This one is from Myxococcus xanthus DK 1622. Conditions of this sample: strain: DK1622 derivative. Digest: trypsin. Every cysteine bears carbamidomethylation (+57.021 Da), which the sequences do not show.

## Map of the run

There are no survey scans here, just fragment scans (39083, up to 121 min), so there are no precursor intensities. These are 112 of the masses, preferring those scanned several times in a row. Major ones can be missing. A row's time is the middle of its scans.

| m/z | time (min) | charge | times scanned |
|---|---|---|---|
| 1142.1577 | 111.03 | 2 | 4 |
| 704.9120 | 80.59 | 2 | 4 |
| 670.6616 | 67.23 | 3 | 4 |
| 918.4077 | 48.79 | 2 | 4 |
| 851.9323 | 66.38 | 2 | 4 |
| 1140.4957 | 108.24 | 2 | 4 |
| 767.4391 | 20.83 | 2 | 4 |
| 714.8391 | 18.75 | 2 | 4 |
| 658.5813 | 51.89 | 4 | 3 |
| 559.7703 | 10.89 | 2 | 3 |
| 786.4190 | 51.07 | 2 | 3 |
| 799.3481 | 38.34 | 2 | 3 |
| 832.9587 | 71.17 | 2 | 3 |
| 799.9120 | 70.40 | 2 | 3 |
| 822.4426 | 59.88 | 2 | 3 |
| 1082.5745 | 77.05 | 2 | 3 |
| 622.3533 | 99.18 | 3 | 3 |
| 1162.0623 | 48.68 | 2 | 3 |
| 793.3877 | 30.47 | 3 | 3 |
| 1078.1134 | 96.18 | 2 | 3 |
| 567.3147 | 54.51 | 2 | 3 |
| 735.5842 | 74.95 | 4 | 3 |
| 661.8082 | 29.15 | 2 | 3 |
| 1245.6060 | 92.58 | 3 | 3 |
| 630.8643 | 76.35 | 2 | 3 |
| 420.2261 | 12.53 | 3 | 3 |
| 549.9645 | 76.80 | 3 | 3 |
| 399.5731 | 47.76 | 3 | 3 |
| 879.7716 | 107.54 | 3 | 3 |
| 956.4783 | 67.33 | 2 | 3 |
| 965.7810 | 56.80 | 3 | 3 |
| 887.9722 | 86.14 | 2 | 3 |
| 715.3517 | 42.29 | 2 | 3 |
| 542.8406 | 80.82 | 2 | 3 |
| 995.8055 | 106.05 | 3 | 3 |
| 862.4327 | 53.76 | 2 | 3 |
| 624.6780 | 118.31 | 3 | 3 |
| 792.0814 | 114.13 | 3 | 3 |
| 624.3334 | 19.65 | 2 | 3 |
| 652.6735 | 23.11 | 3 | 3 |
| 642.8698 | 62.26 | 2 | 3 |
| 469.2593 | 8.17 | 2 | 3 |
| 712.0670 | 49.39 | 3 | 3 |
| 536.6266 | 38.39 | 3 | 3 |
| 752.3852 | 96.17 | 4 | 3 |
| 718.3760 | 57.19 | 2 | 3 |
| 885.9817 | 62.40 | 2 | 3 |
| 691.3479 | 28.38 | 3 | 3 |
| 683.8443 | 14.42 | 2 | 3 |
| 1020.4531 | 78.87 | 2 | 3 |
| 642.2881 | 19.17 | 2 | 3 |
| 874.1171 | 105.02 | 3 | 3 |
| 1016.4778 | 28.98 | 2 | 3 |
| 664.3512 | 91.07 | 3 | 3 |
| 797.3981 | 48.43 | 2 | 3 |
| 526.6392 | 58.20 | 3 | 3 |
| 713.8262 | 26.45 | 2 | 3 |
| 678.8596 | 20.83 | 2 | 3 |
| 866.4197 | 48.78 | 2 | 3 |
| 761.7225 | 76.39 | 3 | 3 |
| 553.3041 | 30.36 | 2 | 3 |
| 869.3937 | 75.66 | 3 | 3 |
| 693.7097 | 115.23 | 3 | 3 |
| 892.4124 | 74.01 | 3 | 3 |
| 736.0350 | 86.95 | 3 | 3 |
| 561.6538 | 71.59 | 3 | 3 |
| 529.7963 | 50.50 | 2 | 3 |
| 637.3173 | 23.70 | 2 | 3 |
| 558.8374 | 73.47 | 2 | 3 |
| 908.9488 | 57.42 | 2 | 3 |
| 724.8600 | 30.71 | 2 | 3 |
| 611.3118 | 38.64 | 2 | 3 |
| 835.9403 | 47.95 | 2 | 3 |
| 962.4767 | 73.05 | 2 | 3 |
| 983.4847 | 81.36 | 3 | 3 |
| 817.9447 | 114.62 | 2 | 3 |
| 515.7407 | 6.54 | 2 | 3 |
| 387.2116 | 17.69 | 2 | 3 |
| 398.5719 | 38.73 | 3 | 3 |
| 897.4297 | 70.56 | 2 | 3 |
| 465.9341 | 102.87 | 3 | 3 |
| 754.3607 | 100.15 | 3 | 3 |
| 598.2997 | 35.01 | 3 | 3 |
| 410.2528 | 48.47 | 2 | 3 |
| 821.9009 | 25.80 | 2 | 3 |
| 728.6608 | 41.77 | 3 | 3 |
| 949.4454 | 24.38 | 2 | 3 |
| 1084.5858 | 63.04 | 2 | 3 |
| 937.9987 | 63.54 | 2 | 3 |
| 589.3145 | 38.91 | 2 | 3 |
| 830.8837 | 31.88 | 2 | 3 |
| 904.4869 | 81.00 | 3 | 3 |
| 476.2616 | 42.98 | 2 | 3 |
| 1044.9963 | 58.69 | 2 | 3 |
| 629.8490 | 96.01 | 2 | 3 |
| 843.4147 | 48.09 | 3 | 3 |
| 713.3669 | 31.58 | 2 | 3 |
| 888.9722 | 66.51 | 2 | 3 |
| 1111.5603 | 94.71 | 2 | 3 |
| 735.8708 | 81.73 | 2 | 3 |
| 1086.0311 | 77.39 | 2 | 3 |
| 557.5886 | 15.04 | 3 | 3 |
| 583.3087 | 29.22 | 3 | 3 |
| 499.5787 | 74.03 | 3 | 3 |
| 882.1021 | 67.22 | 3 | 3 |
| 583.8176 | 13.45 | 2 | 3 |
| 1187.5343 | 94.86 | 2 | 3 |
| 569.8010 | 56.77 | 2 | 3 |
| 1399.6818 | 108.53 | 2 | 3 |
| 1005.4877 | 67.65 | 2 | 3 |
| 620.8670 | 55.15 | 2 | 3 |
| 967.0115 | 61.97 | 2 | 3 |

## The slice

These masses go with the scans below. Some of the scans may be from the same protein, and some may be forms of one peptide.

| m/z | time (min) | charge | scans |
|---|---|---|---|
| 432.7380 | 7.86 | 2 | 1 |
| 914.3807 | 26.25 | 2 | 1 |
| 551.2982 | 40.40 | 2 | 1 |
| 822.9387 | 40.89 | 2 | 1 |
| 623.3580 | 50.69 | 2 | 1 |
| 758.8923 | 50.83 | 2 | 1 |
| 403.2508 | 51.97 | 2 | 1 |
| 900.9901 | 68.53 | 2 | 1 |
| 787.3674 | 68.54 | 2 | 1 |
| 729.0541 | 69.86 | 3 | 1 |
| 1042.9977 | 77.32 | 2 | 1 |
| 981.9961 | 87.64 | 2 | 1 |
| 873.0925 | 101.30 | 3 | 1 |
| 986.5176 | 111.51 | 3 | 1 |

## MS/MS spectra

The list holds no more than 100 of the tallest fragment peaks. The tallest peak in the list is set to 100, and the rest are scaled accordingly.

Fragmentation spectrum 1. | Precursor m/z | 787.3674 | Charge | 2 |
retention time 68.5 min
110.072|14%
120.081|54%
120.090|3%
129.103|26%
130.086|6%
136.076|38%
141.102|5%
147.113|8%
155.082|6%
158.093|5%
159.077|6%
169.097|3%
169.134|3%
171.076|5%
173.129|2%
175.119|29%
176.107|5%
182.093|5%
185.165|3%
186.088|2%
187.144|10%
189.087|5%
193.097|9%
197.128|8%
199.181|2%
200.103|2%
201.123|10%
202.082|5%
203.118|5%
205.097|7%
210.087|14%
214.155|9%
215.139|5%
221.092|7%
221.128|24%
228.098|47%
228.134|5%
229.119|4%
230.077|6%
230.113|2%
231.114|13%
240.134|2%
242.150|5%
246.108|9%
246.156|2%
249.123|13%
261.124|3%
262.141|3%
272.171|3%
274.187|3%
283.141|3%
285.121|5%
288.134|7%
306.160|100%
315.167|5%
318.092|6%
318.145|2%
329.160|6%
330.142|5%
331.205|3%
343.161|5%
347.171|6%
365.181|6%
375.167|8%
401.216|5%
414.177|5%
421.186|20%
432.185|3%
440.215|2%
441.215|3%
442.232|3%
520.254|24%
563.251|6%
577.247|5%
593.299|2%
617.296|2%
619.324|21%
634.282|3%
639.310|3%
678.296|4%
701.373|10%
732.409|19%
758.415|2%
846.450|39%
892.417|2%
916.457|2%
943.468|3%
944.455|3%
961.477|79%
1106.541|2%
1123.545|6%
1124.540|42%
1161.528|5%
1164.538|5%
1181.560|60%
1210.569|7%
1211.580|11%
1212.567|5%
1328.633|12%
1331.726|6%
Assignment: GSTFGYN[Deamidated]NLVVDMR (99%)
Identified fragments: 175.119 = y1, 306.160 = y2, 421.186 = y3, 520.254 = y4, 619.324 = y5, 732.409 = y6, 846.450 = y7, 961.477 = y8, 1124.540 = y9, 1181.560 = y10, 1328.633 = y11, 246.108 = b3, 158.093 = y1-NH3, 943.468 = y8-H2O, 944.455 = y8-NH3, 1164.538 = y10-NH3, 228.098 = b3-H2O, 375.167 = b4-H2O, 432.185 = b5-H2O, 171.076 = internal ST-H2O, 189.087 = internal ST, 193.097 = internal GY-CO, 202.082 = internal N[Deamidated]N-CO, 205.097 = internal FG, 221.092 = internal GY, 221.128 = internal TF-CO, 228.134 = internal NL, 230.077 = internal N[Deamidated]N, 231.114 = internal TF-H2O, 249.123 = internal TF, 343.161 = internal N[Deamidated]NL, 442.232 = internal N[Deamidated]NLV, 120.081 = immonium F, 136.076 = immonium Y

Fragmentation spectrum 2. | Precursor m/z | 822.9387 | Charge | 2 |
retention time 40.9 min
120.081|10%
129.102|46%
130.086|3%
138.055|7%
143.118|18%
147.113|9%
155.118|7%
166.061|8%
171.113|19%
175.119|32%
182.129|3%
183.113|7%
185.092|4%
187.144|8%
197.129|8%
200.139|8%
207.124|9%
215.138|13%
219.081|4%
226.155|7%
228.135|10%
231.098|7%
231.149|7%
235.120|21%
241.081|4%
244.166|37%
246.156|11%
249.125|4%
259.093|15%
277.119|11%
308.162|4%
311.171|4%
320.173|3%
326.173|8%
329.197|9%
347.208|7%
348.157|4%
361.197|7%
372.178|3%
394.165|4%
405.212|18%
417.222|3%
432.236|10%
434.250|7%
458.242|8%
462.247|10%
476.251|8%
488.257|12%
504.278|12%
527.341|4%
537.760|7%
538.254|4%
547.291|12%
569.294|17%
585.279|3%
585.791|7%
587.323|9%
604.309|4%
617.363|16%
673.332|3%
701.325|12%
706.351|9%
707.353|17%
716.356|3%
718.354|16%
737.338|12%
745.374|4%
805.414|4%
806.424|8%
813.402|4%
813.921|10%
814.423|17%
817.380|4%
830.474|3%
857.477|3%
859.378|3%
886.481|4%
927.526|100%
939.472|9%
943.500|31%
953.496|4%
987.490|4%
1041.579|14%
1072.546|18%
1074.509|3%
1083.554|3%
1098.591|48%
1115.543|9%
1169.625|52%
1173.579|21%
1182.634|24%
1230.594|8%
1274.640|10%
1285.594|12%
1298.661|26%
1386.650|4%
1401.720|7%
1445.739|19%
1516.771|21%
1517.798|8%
Assignment: KAFEAGNPNVLVTER (99%)
Identified fragments: 175.119 = y1, 405.212 = y3, 504.278 = y4, 617.363 = y5, 830.474 = y7, 927.526 = y8, 1041.579 = y9, 1098.591 = y10, 1169.625 = y11, 1298.661 = y12, 1445.739 = y13, 1516.771 = y14, 200.139 = b2, 347.208 = b3, 476.251 = b4, 547.291 = b5, 604.309 = b6, 718.354 = b7, 182.129 = b2-H2O, 183.113 = b2-NH3, 329.197 = b3-H2O, 458.242 = b4-H2O, 701.325 = b7-NH3, 814.423 = p-NH3 2+, 231.098 = internal TE, 249.125 = internal FE-CO, 277.119 = internal FE, 311.171 = internal PNV, 348.157 = internal AFE, 120.081 = immonium F

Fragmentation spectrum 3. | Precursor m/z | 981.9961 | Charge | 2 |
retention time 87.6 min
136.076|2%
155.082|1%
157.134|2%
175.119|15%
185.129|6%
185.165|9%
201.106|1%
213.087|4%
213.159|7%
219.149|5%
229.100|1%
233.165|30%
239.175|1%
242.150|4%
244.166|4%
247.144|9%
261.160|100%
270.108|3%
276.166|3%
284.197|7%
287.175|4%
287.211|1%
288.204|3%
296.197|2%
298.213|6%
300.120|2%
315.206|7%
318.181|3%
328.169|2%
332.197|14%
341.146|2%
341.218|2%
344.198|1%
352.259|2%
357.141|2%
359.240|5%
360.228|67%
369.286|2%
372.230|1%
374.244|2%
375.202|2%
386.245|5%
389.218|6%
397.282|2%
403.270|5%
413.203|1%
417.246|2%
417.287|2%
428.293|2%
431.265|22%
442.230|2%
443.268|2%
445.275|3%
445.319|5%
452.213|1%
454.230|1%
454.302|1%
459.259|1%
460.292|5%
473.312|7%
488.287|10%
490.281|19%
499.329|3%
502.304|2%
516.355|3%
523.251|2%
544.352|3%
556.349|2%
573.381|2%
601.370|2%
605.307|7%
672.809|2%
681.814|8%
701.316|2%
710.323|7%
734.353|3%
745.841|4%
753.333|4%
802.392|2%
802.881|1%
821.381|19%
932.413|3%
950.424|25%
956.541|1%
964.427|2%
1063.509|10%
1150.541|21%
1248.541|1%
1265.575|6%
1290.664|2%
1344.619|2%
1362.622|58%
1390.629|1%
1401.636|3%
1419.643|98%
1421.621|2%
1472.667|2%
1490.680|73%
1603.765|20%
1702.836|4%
Assignment: LFVIAGPDSIESEDMALR (99%)
Identified fragments: 175.119 = y1, 288.204 = y2, 359.240 = y3, 490.281 = y4, 605.307 = y5, 734.353 = y6, 821.381 = y7, 950.424 = y8, 1063.509 = y9, 1150.541 = y10, 1265.575 = y11, 1362.622 = y12, 681.814 = y12 2+, 1419.643 = y13, 710.323 = y13 2+, 1490.680 = y14, 745.841 = y14 2+, 1603.765 = y15, 802.392 = y15 2+, 1702.836 = y16, 261.160 = b2, 360.228 = b3, 473.312 = b4, 544.352 = b5, 601.370 = b6, 932.413 = y8-H2O, 523.251 = y9-H2O 2+, 1248.541 = y11-NH3, 1344.619 = y12-H2O, 672.809 = y12-H2O 2+, 1401.636 = y13-H2O, 701.316 = y13-H2O 2+, 1472.667 = y14-H2O, 233.165 = a2, 445.319 = a4, 516.355 = a5, 155.082 = internal GP, 157.134 = internal IA-CO, 185.129 = internal IA, 185.165 = internal VI-CO, 213.087 = internal PD, 213.159 = internal VI, 219.149 = internal FV-CO, 242.150 = internal IAG, 247.144 = internal FV, 270.108 = internal GPD, 284.197 = internal VIA, 300.120 = internal PDS, 341.146 = internal AGPD, 341.218 = internal VIAG, 357.141 = internal GPDS, 413.203 = internal PDSI, 431.265 = internal FVIA

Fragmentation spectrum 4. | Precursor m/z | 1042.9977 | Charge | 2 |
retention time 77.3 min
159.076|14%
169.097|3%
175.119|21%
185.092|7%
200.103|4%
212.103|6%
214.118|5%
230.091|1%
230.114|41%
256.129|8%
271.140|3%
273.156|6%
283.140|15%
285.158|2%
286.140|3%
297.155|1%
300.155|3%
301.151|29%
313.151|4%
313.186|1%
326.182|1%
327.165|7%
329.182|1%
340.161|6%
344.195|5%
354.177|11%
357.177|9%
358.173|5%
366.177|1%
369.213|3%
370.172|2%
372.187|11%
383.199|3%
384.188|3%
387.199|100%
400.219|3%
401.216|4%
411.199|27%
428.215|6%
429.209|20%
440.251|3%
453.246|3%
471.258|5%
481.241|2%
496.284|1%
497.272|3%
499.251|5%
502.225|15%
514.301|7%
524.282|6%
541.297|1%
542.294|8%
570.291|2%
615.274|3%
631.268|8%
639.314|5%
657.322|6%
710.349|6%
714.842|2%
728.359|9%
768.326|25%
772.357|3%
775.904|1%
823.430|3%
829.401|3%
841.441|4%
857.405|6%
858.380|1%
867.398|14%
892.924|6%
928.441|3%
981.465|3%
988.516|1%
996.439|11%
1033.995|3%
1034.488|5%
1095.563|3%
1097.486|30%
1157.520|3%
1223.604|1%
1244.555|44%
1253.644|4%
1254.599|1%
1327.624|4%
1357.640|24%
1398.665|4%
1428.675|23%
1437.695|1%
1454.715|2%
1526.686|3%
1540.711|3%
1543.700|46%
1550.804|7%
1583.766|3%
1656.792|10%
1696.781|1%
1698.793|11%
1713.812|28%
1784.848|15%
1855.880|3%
Assignment: SAAAAGIDALFTEVHEDPDR (99%)
Identified fragments: 175.119 = y1, 387.199 = y3, 502.225 = y4, 631.268 = y5, 768.326 = y6, 867.398 = y7, 996.439 = y8, 1097.486 = y9, 1244.555 = y10, 1357.640 = y11, 1428.675 = y12, 714.842 = y12 2+, 1543.700 = y13, 772.357 = y13 2+, 1656.792 = y14, 1713.812 = y15, 857.405 = y15 2+, 1784.848 = y16, 892.924 = y16 2+, 1855.880 = y17, 928.441 = y17 2+, 159.076 = b2, 230.114 = b3, 301.151 = b4, 372.187 = b5, 429.209 = b6, 542.294 = b7, 657.322 = b8, 728.359 = b9, 841.441 = b10, 988.516 = b11, 1454.715 = b15, 1583.766 = b16, 1698.793 = b17, 370.172 = y3-NH3, 1526.686 = y13-NH3, 1696.781 = y15-NH3, 212.103 = b3-H2O, 283.140 = b4-H2O, 354.177 = b5-H2O, 411.199 = b6-H2O, 524.282 = b7-H2O, 639.314 = b8-H2O, 710.349 = b9-H2O, 823.430 = b10-H2O, 273.156 = a4, 344.195 = a5, 401.216 = a6, 514.301 = a7, 1033.995 = p-H2O 2+, 1034.488 = p-NH3 2+, 200.103 = internal AAG, 214.118 = internal AAA, 271.140 = internal AAAG, 285.158 = internal AAAA, 286.140 = internal GID, 300.155 = internal IDA, 313.186 = internal AAGI, 357.177 = internal AGID, 366.177 = internal EVH

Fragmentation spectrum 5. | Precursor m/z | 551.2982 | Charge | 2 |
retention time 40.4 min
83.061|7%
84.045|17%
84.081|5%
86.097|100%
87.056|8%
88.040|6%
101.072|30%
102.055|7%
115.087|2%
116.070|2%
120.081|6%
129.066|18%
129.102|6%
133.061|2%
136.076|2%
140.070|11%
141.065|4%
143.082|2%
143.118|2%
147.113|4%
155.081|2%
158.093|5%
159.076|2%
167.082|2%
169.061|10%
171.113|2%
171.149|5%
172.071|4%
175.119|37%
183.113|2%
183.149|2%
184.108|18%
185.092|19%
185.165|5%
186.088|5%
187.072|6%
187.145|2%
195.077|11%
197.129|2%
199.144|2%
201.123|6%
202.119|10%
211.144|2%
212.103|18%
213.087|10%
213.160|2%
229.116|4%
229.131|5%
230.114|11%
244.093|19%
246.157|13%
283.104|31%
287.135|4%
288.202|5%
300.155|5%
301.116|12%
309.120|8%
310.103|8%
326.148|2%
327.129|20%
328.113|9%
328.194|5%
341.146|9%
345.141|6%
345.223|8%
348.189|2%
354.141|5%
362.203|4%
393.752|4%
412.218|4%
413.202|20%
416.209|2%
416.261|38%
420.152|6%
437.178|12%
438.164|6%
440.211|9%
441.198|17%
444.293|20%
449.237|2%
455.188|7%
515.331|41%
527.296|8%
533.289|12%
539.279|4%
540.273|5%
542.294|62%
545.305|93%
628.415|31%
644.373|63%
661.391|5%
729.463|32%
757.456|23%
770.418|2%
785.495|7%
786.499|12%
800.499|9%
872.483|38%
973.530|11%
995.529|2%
Assignment: QTDLVEAVAR (99%)
Identified fragments: 175.119 = y1, 246.157 = y2, 345.223 = y3, 416.261 = y4, 545.305 = y5, 644.373 = y6, 757.456 = y7, 872.483 = y8, 973.530 = y9, 230.114 = b2, 345.141 = b3, 158.093 = y1-NH3, 229.131 = y2-NH3, 527.296 = y5-H2O, 212.103 = b2-H2O, 213.087 = b2-NH3, 327.129 = b3-H2O, 328.113 = b3-NH3, 440.211 = b4-H2O, 441.198 = b4-NH3, 539.279 = b5-H2O, 101.072 = a1, 202.119 = a2, 542.294 = p-H2O 2+, 143.118 = internal AV-CO, 171.113 = internal AV, 185.165 = internal LV-CO, 201.123 = internal DL-CO, 213.160 = internal LV, 229.116 = internal DL, 300.155 = internal VEA, 84.045 = immonium E-H2O, 86.097 = immonium L/I, 88.040 = immonium D, 102.055 = immonium E

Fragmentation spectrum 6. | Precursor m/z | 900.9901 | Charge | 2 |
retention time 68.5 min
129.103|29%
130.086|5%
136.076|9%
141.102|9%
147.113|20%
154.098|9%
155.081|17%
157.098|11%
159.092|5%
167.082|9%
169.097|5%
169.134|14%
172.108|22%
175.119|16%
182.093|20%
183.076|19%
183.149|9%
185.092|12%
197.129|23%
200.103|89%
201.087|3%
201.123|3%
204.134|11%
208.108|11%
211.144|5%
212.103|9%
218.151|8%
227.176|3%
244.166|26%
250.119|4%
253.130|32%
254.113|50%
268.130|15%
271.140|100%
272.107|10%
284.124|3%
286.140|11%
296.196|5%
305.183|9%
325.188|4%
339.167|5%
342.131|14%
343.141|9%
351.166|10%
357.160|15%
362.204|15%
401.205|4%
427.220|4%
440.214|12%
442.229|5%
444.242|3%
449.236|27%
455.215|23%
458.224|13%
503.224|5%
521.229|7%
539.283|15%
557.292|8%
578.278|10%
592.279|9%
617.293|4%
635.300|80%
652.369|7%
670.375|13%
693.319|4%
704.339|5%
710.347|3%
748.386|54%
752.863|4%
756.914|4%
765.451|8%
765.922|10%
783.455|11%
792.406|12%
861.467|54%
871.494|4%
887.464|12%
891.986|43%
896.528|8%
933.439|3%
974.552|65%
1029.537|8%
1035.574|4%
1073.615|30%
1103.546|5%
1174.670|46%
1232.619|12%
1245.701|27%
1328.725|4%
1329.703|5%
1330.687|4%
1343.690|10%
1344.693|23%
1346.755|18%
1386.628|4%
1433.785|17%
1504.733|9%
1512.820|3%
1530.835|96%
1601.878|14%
Assignment: QAAPSTATVLLLGESGTGK (99%)
Identified fragments: 147.113 = y1, 204.134 = y2, 305.183 = y3, 362.204 = y4, 449.236 = y5, 578.278 = y6, 635.300 = y7, 748.386 = y8, 861.467 = y9, 974.552 = y10, 1073.615 = y11, 1174.670 = y12, 1245.701 = y13, 1346.755 = y14, 1433.785 = y15, 1530.835 = y16, 765.922 = y16 2+, 1601.878 = y17, 200.103 = b2, 271.140 = b3, 129.103 = y1-H2O, 130.086 = y1-NH3, 617.293 = y7-H2O, 1512.820 = y16-H2O, 756.914 = y16-H2O 2+, 182.093 = b2-H2O, 183.076 = b2-NH3, 253.130 = b3-H2O, 254.113 = b3-NH3, 351.166 = b4-NH3, 710.347 = b8-H2O, 1035.574 = b11-H2O, 172.108 = a2, 891.986 = p-H2O 2+, 141.102 = internal AP-CO, 157.098 = internal PS-CO, 167.082 = internal PS-H2O, 169.097 = internal AP, 185.092 = internal PS, 201.123 = internal TV, 227.176 = internal LL, 268.130 = internal PST-H2O, 286.140 = internal PST, 458.224 = internal PSTAT, 557.292 = internal PSTATV

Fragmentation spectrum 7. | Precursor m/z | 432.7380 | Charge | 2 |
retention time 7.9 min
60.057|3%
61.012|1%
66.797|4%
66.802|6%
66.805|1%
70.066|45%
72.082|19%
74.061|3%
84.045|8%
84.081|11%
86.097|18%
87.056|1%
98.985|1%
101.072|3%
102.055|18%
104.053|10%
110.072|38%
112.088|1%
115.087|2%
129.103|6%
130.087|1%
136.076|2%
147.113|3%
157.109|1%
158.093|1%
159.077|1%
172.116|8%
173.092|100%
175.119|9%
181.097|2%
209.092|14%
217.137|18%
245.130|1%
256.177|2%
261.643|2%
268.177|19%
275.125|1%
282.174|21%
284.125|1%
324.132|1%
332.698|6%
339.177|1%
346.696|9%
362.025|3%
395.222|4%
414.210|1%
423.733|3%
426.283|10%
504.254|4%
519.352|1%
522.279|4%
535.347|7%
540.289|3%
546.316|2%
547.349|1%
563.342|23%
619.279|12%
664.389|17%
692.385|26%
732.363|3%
Assignment: RVLGHEPG (98%)
Identified fragments: 173.092 = y2, 256.177 = b2, 426.283 = b4, 563.342 = b5, 282.174 = b5 2+, 692.385 = b6, 346.696 = b6 2+, 395.222 = b7 2+, 284.125 = y3-H2O, 546.316 = b5-NH3, 535.347 = a5, 664.389 = a6, 423.733 = p-H2O 2+, 324.132 = internal GHE, 70.066 = immonium P, 72.082 = immonium V, 84.045 = immonium E-H2O, 86.097 = immonium L/I, 102.055 = immonium E, 110.072 = immonium H, 112.088 = immonium R-NH3

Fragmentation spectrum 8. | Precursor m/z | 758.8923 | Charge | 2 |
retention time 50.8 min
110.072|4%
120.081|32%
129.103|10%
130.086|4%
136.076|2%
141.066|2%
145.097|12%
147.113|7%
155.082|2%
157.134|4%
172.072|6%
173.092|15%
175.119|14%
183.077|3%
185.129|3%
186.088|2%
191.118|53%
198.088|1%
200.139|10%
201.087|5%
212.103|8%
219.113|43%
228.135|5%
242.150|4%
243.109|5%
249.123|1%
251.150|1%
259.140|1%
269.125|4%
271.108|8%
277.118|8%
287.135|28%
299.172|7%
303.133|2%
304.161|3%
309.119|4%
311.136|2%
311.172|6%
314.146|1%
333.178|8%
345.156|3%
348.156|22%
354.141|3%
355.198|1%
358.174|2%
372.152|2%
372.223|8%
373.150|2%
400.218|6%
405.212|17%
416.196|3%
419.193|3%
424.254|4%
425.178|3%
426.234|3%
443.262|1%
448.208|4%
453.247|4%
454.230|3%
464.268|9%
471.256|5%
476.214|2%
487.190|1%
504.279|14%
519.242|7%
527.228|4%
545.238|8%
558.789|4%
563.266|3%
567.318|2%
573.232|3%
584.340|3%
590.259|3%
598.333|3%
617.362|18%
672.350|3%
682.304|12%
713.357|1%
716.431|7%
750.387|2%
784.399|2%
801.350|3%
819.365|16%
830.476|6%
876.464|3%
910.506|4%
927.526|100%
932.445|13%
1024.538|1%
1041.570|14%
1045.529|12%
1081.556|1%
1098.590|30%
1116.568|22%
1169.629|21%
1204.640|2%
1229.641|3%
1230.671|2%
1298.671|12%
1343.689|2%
Compared with scan 2, the neutral mass is about 128.09 Da lighter. The peaks in common include that scan's y4, y5, y7, y8, y9, y10, y11 and y12. Moved by the same mass: scan 2's b3 to 219.113 (b2 here), b4 to 348.156 (b3 here), b5 to 419.193 (b4 here), b6 to 476.214 (b5 here), b7 to 590.259 (b6 here).
Assignment: AFEAGNPNVLVTER (99%)
Identified fragments: 175.119 = y1, 304.161 = y2, 405.212 = y3, 504.279 = y4, 617.362 = y5, 716.431 = y6, 830.476 = y7, 927.526 = y8, 464.268 = y8 2+, 1041.570 = y9, 1098.590 = y10, 1169.629 = y11, 1298.671 = y12, 219.113 = b2, 348.156 = b3, 419.193 = b4, 476.214 = b5, 590.259 = b6, 801.350 = b8, 287.135 = y2-NH3, 910.506 = y8-NH3, 1024.538 = y9-NH3, 1081.556 = y10-NH3, 573.232 = b6-NH3, 191.118 = a2, 172.072 = internal GN, 173.092 = internal EA-CO, 183.077 = internal EA-H2O, 201.087 = internal EA, 212.103 = internal NP, 243.109 = internal AGN, 249.123 = internal FE-CO, 269.125 = internal GNP, 277.118 = internal FE, 311.172 = internal PNV, 372.152 = internal EAGN, 424.254 = internal PNVL, 120.081 = immonium F
Likely interfering peptide: ALGATQVTLVTGEKE [z=2] - 185.129 = b2, 242.150 = b3, 563.266 = y5, 876.464 = y8, 1204.640 = y11

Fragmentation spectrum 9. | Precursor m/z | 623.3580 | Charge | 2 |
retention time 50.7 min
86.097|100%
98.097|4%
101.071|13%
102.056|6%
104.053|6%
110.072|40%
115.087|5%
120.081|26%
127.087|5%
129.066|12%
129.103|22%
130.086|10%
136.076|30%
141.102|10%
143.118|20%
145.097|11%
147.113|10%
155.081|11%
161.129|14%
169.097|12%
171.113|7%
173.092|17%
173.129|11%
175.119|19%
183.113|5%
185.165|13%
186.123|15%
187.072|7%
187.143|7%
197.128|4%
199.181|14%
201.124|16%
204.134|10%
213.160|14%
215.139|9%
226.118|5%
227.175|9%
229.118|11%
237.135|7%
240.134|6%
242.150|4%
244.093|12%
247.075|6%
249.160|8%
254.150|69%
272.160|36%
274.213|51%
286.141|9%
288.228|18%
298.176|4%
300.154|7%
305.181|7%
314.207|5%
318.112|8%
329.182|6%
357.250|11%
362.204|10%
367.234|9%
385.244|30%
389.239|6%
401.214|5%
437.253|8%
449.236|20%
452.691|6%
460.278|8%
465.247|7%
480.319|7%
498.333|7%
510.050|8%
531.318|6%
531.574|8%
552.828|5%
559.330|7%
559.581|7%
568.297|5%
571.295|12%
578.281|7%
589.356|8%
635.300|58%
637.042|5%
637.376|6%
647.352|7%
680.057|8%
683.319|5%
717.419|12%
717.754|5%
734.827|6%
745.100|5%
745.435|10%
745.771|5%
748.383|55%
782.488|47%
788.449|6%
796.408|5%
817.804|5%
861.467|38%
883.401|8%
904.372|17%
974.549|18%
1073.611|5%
Assignment: ATVLILGESGTGK (50%); or ATVLLLGESGTGK (50%)
The sequence fits with Ile and with Leu.
Identified fragments (best match): 147.113 = y1, 204.134 = y2, 305.181 = y3, 362.204 = y4, 449.236 = y5, 578.281 = y6, 635.300 = y7, 748.383 = y8, 861.467 = y9, 974.549 = y10, 1073.611 = y11, 173.092 = b2, 272.160 = b3, 385.244 = b4, 498.333 = b5, 129.103 = y1-H2O, 130.086 = y1-NH3, 186.123 = y2-H2O, 155.081 = b2-H2O, 254.150 = b3-H2O, 367.234 = b4-H2O, 480.319 = b5-H2O, 145.097 = a2, 357.250 = a4, 300.154 = internal LGE, 314.207 = internal TVL, 86.097 = immonium L/I, 102.056 = immonium E

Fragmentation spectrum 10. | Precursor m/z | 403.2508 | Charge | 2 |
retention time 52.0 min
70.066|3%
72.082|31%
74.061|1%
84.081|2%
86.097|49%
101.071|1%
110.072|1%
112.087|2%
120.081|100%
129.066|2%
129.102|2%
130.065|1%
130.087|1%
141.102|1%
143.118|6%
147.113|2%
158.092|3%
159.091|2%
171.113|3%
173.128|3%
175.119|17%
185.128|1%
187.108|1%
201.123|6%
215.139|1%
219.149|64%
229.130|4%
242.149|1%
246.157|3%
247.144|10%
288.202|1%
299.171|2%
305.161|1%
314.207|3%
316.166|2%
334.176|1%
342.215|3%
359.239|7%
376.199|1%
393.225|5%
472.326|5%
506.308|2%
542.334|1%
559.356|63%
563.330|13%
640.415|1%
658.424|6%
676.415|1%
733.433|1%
Assignment: FVSLLAR (99%)
Identified fragments: 175.119 = y1, 246.157 = y2, 359.239 = y3, 472.326 = y4, 559.356 = y5, 658.424 = y6, 247.144 = b2, 334.176 = b3, 158.092 = y1-NH3, 342.215 = y3-NH3, 640.415 = y6-H2O, 316.166 = b3-H2O, 542.334 = b5-H2O, 219.149 = a2, 173.128 = internal SL-CO, 185.128 = internal LA, 187.108 = internal VS, 201.123 = internal SL, 314.207 = internal SLL, 72.082 = immonium V, 86.097 = immonium L/I, 112.087 = immonium R-NH3, 120.081 = immonium F

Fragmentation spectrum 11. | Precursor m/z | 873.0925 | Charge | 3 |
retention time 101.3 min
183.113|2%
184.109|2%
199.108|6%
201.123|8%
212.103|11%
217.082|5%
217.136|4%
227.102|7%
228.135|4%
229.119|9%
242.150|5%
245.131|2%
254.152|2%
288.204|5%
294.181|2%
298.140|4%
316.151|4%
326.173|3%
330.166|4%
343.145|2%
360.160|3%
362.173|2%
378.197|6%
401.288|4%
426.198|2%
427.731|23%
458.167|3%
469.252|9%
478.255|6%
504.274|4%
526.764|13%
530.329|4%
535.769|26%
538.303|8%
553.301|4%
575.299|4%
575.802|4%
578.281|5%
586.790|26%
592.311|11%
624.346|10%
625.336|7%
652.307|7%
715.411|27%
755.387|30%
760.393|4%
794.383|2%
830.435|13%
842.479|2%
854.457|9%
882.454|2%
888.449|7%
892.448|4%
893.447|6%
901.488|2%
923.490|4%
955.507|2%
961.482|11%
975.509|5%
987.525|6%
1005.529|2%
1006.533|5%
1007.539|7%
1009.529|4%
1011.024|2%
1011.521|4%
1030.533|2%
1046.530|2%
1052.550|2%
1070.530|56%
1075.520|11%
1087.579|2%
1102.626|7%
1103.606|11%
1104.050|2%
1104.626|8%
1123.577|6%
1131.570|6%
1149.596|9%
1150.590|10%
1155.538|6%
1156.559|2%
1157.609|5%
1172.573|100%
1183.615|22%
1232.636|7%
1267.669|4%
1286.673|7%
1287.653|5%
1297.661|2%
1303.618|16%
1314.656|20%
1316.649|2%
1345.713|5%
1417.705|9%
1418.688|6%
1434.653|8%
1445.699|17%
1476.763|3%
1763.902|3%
Assignment: RPEVAAMVTDLMMPNMDGQELLR (99%)
Identified fragments: 288.204 = y2, 401.288 = y3, 530.329 = y4, 715.411 = y6, 830.435 = y7, 961.482 = y8, 1075.520 = y9, 1172.573 = y10, 586.790 = y10 2+, 1303.618 = y11, 652.307 = y11 2+, 1434.653 = y12, 624.346 = b6, 755.387 = b7, 378.197 = b7 2+, 854.457 = b8, 427.731 = b8 2+, 955.507 = b9, 478.255 = b9 2+, 1070.530 = b10, 535.769 = b10 2+, 1183.615 = b11, 592.311 = b11 2+, 1314.656 = b12, 1445.699 = b13, 1155.538 = y10-NH3, 578.281 = y10-NH3 2+, 469.252 = b9-H2O 2+, 526.764 = b10-H2O 2+, 1417.705 = a13, 183.113 = internal VT-H2O, 184.109 = internal PN-CO, 199.108 = internal PE-CO, 201.123 = internal VT, 212.103 = internal PN, 217.082 = internal TD, 217.136 = internal LM-CO, 227.102 = internal PE, 242.150 = internal VAA, 245.131 = internal LM, 298.140 = internal VTD-H2O, 316.151 = internal VTD, 326.173 = internal PEV, 330.166 = internal TDL, 343.145 = internal MPN, 458.167 = internal PNMD
Likely interfering peptide: VEMLTSDATIEEFPEAQVSPFFK [z=3] - 229.119 = b2, 294.181 = y2, 360.160 = b3, 538.303 = y4, 625.336 = y5, 1149.596 = y10

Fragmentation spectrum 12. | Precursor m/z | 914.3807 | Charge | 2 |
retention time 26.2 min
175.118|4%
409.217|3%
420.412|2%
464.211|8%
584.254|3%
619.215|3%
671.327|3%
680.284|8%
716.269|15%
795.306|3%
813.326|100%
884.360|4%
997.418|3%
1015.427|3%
Assignment: EQSTGDGPTAAPPGPDTDD (60%)
Identified fragments: 619.215 = y6, 716.269 = y7, 813.326 = y8, 884.360 = y9, 1015.427 = b11, 795.306 = y8-H2O, 997.418 = b11-H2O, 464.211 = internal PPGPD

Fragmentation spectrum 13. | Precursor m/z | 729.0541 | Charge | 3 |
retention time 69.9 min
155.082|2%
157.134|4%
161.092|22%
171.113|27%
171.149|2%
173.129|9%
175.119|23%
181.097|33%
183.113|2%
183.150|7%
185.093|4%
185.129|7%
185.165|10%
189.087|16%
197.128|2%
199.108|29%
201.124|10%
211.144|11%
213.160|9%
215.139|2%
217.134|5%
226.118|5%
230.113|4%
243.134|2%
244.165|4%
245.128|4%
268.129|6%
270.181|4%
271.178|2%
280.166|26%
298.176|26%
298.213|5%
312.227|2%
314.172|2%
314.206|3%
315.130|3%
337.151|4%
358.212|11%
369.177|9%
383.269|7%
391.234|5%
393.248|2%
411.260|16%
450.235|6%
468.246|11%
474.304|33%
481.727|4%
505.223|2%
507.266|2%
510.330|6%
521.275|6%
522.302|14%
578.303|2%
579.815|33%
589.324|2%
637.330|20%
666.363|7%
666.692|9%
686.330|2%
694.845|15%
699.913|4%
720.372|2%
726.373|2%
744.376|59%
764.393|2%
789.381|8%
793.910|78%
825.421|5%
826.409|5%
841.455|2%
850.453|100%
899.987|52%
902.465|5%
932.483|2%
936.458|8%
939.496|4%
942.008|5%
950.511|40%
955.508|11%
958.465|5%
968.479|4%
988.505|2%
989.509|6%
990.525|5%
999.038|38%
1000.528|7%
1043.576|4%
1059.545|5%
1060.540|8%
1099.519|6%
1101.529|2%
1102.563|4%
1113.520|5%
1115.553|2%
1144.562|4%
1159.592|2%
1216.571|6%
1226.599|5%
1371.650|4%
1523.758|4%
Assignment: TSPTVLVVDDDRANLDSVIR (99%)
Identified fragments: 175.119 = y1, 474.304 = y4, 522.302 = y9 2+, 579.815 = y10 2+, 637.330 = y11 2+, 694.845 = y12 2+, 744.376 = y13 2+, 793.910 = y14 2+, 850.453 = y15 2+, 899.987 = y16 2+, 950.511 = y17 2+, 999.038 = y18 2+, 666.363 = y18 3+, 189.087 = b2, 271.178 = y2-NH3, 1371.650 = y12-NH3, 686.330 = y12-NH3 2+, 841.455 = y15-H2O 2+, 990.525 = y18-NH3 2+, 268.129 = b3-H2O, 369.177 = b4-H2O, 468.246 = b5-H2O, 161.092 = a2, 171.113 = internal PT-CO, 173.129 = internal TV-CO, 181.097 = internal PT-H2O, 183.113 = internal TV-H2O, 185.093 = internal SP, 185.165 = internal VL-CO, 199.108 = internal PT, 201.124 = internal TV, 213.160 = internal VL, 280.166 = internal PTV-H2O, 298.176 = internal PTV, 312.227 = internal VLV, 314.172 = internal VVD, 314.206 = internal TVL, 411.260 = internal PTVL, 510.330 = internal PTVLV, 666.692 = y18 3+ isotope

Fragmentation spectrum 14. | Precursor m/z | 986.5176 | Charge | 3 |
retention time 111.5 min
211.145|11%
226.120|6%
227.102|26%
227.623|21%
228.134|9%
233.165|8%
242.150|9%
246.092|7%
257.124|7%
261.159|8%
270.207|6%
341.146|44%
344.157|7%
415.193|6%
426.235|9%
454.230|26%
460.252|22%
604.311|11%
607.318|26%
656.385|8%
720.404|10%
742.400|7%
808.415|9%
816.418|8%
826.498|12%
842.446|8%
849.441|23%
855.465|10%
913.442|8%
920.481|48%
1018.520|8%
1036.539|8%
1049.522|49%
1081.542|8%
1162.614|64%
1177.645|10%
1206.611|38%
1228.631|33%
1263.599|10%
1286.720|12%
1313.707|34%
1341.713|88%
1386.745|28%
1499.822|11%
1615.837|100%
Assignment: VRGPFVAVNCGALPENILEAELFGVER with an M+1 precursor (90%)
Identified fragments: 460.252 = y4, 607.318 = y5, 720.404 = y6, 849.441 = y7, 920.481 = y8, 1049.522 = y9, 1162.614 = y10, 1615.837 = y14, 808.415 = y14 2+, 656.385 = b6, 826.498 = b8, 1228.631 = b12, 1341.713 = b13, 1313.707 = a13, 211.145 = internal LP, 227.102 = internal PE, 228.134 = internal NI, 233.165 = internal LF-CO, 242.150 = internal GAL, 261.159 = internal LF, 341.146 = internal PEN, 454.230 = internal LPEN

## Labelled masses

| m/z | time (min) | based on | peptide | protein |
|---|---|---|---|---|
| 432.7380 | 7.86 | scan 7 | RVLGHEPG | kdsA |
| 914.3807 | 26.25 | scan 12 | EQSTGDGPTAAPPGPDTDD (uncertain) | Sigma-54 dependent DNA-binding response regulator (Q1D9D8), if the peptide is right |
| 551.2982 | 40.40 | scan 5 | QTDLVEAVAR | kdsA |
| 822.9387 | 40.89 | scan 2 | KAFEAGNPNVLVTER | kdsA |
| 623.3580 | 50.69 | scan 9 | ATVLILGESGTGK (I or L uncertain) | Sigma-54 dependent DNA-binding response regulator (Q1D9D8) |
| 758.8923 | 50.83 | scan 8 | AFEAGNPNVLVTER | kdsA |
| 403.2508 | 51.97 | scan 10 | FVSLLAR | kdsA |
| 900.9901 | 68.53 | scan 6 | QAAPSTATVLLLGESGTGK | Sigma-54 dependent DNA-binding response regulator (Q1D9D8) |
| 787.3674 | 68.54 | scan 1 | GSTFGYN[Deamidated]NLVVDMR | kdsA |
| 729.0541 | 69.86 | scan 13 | TSPTVLVVDDDRANLDSVIR | Sigma-54 dependent DNA-binding response regulator (Q1D9D8) |
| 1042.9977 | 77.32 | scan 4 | SAAAAGIDALFTEVHEDPDR | kdsA |
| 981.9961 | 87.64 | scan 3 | LFVIAGPDSIESEDMALR | kdsA |
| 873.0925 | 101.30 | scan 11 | RPEVAAMVTDLMMPNMDGQELLR | Sigma-54 dependent DNA-binding response regulator (Q1D9D8) |
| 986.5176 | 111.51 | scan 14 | VRGPFVAVNCGALPENILEAELFGVER with an M+1 precursor | Sigma-54 dependent DNA-binding response regulator (Q1D9D8) |

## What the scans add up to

- Scans 1, 2, 3, 4, 5, 7, 8 and 10: 8 peptides of 3-deoxy-8-phosphooctulonate synthase (kdsA, Q1DDB8). These scans cover residues 20-37, 122-131, 155-183, 219-245 and 271-278 of its 278 residues.
- Scans 6, 9, 11, 13 and 14: 5 peptides of Sigma-54 dependent DNA-binding response regulator (MXAN_2516, Q1D9D8). These scans cover residues 2-21, 45-67, 162-180 and 194-220 of its 468 residues. Scan 12 may belong here too.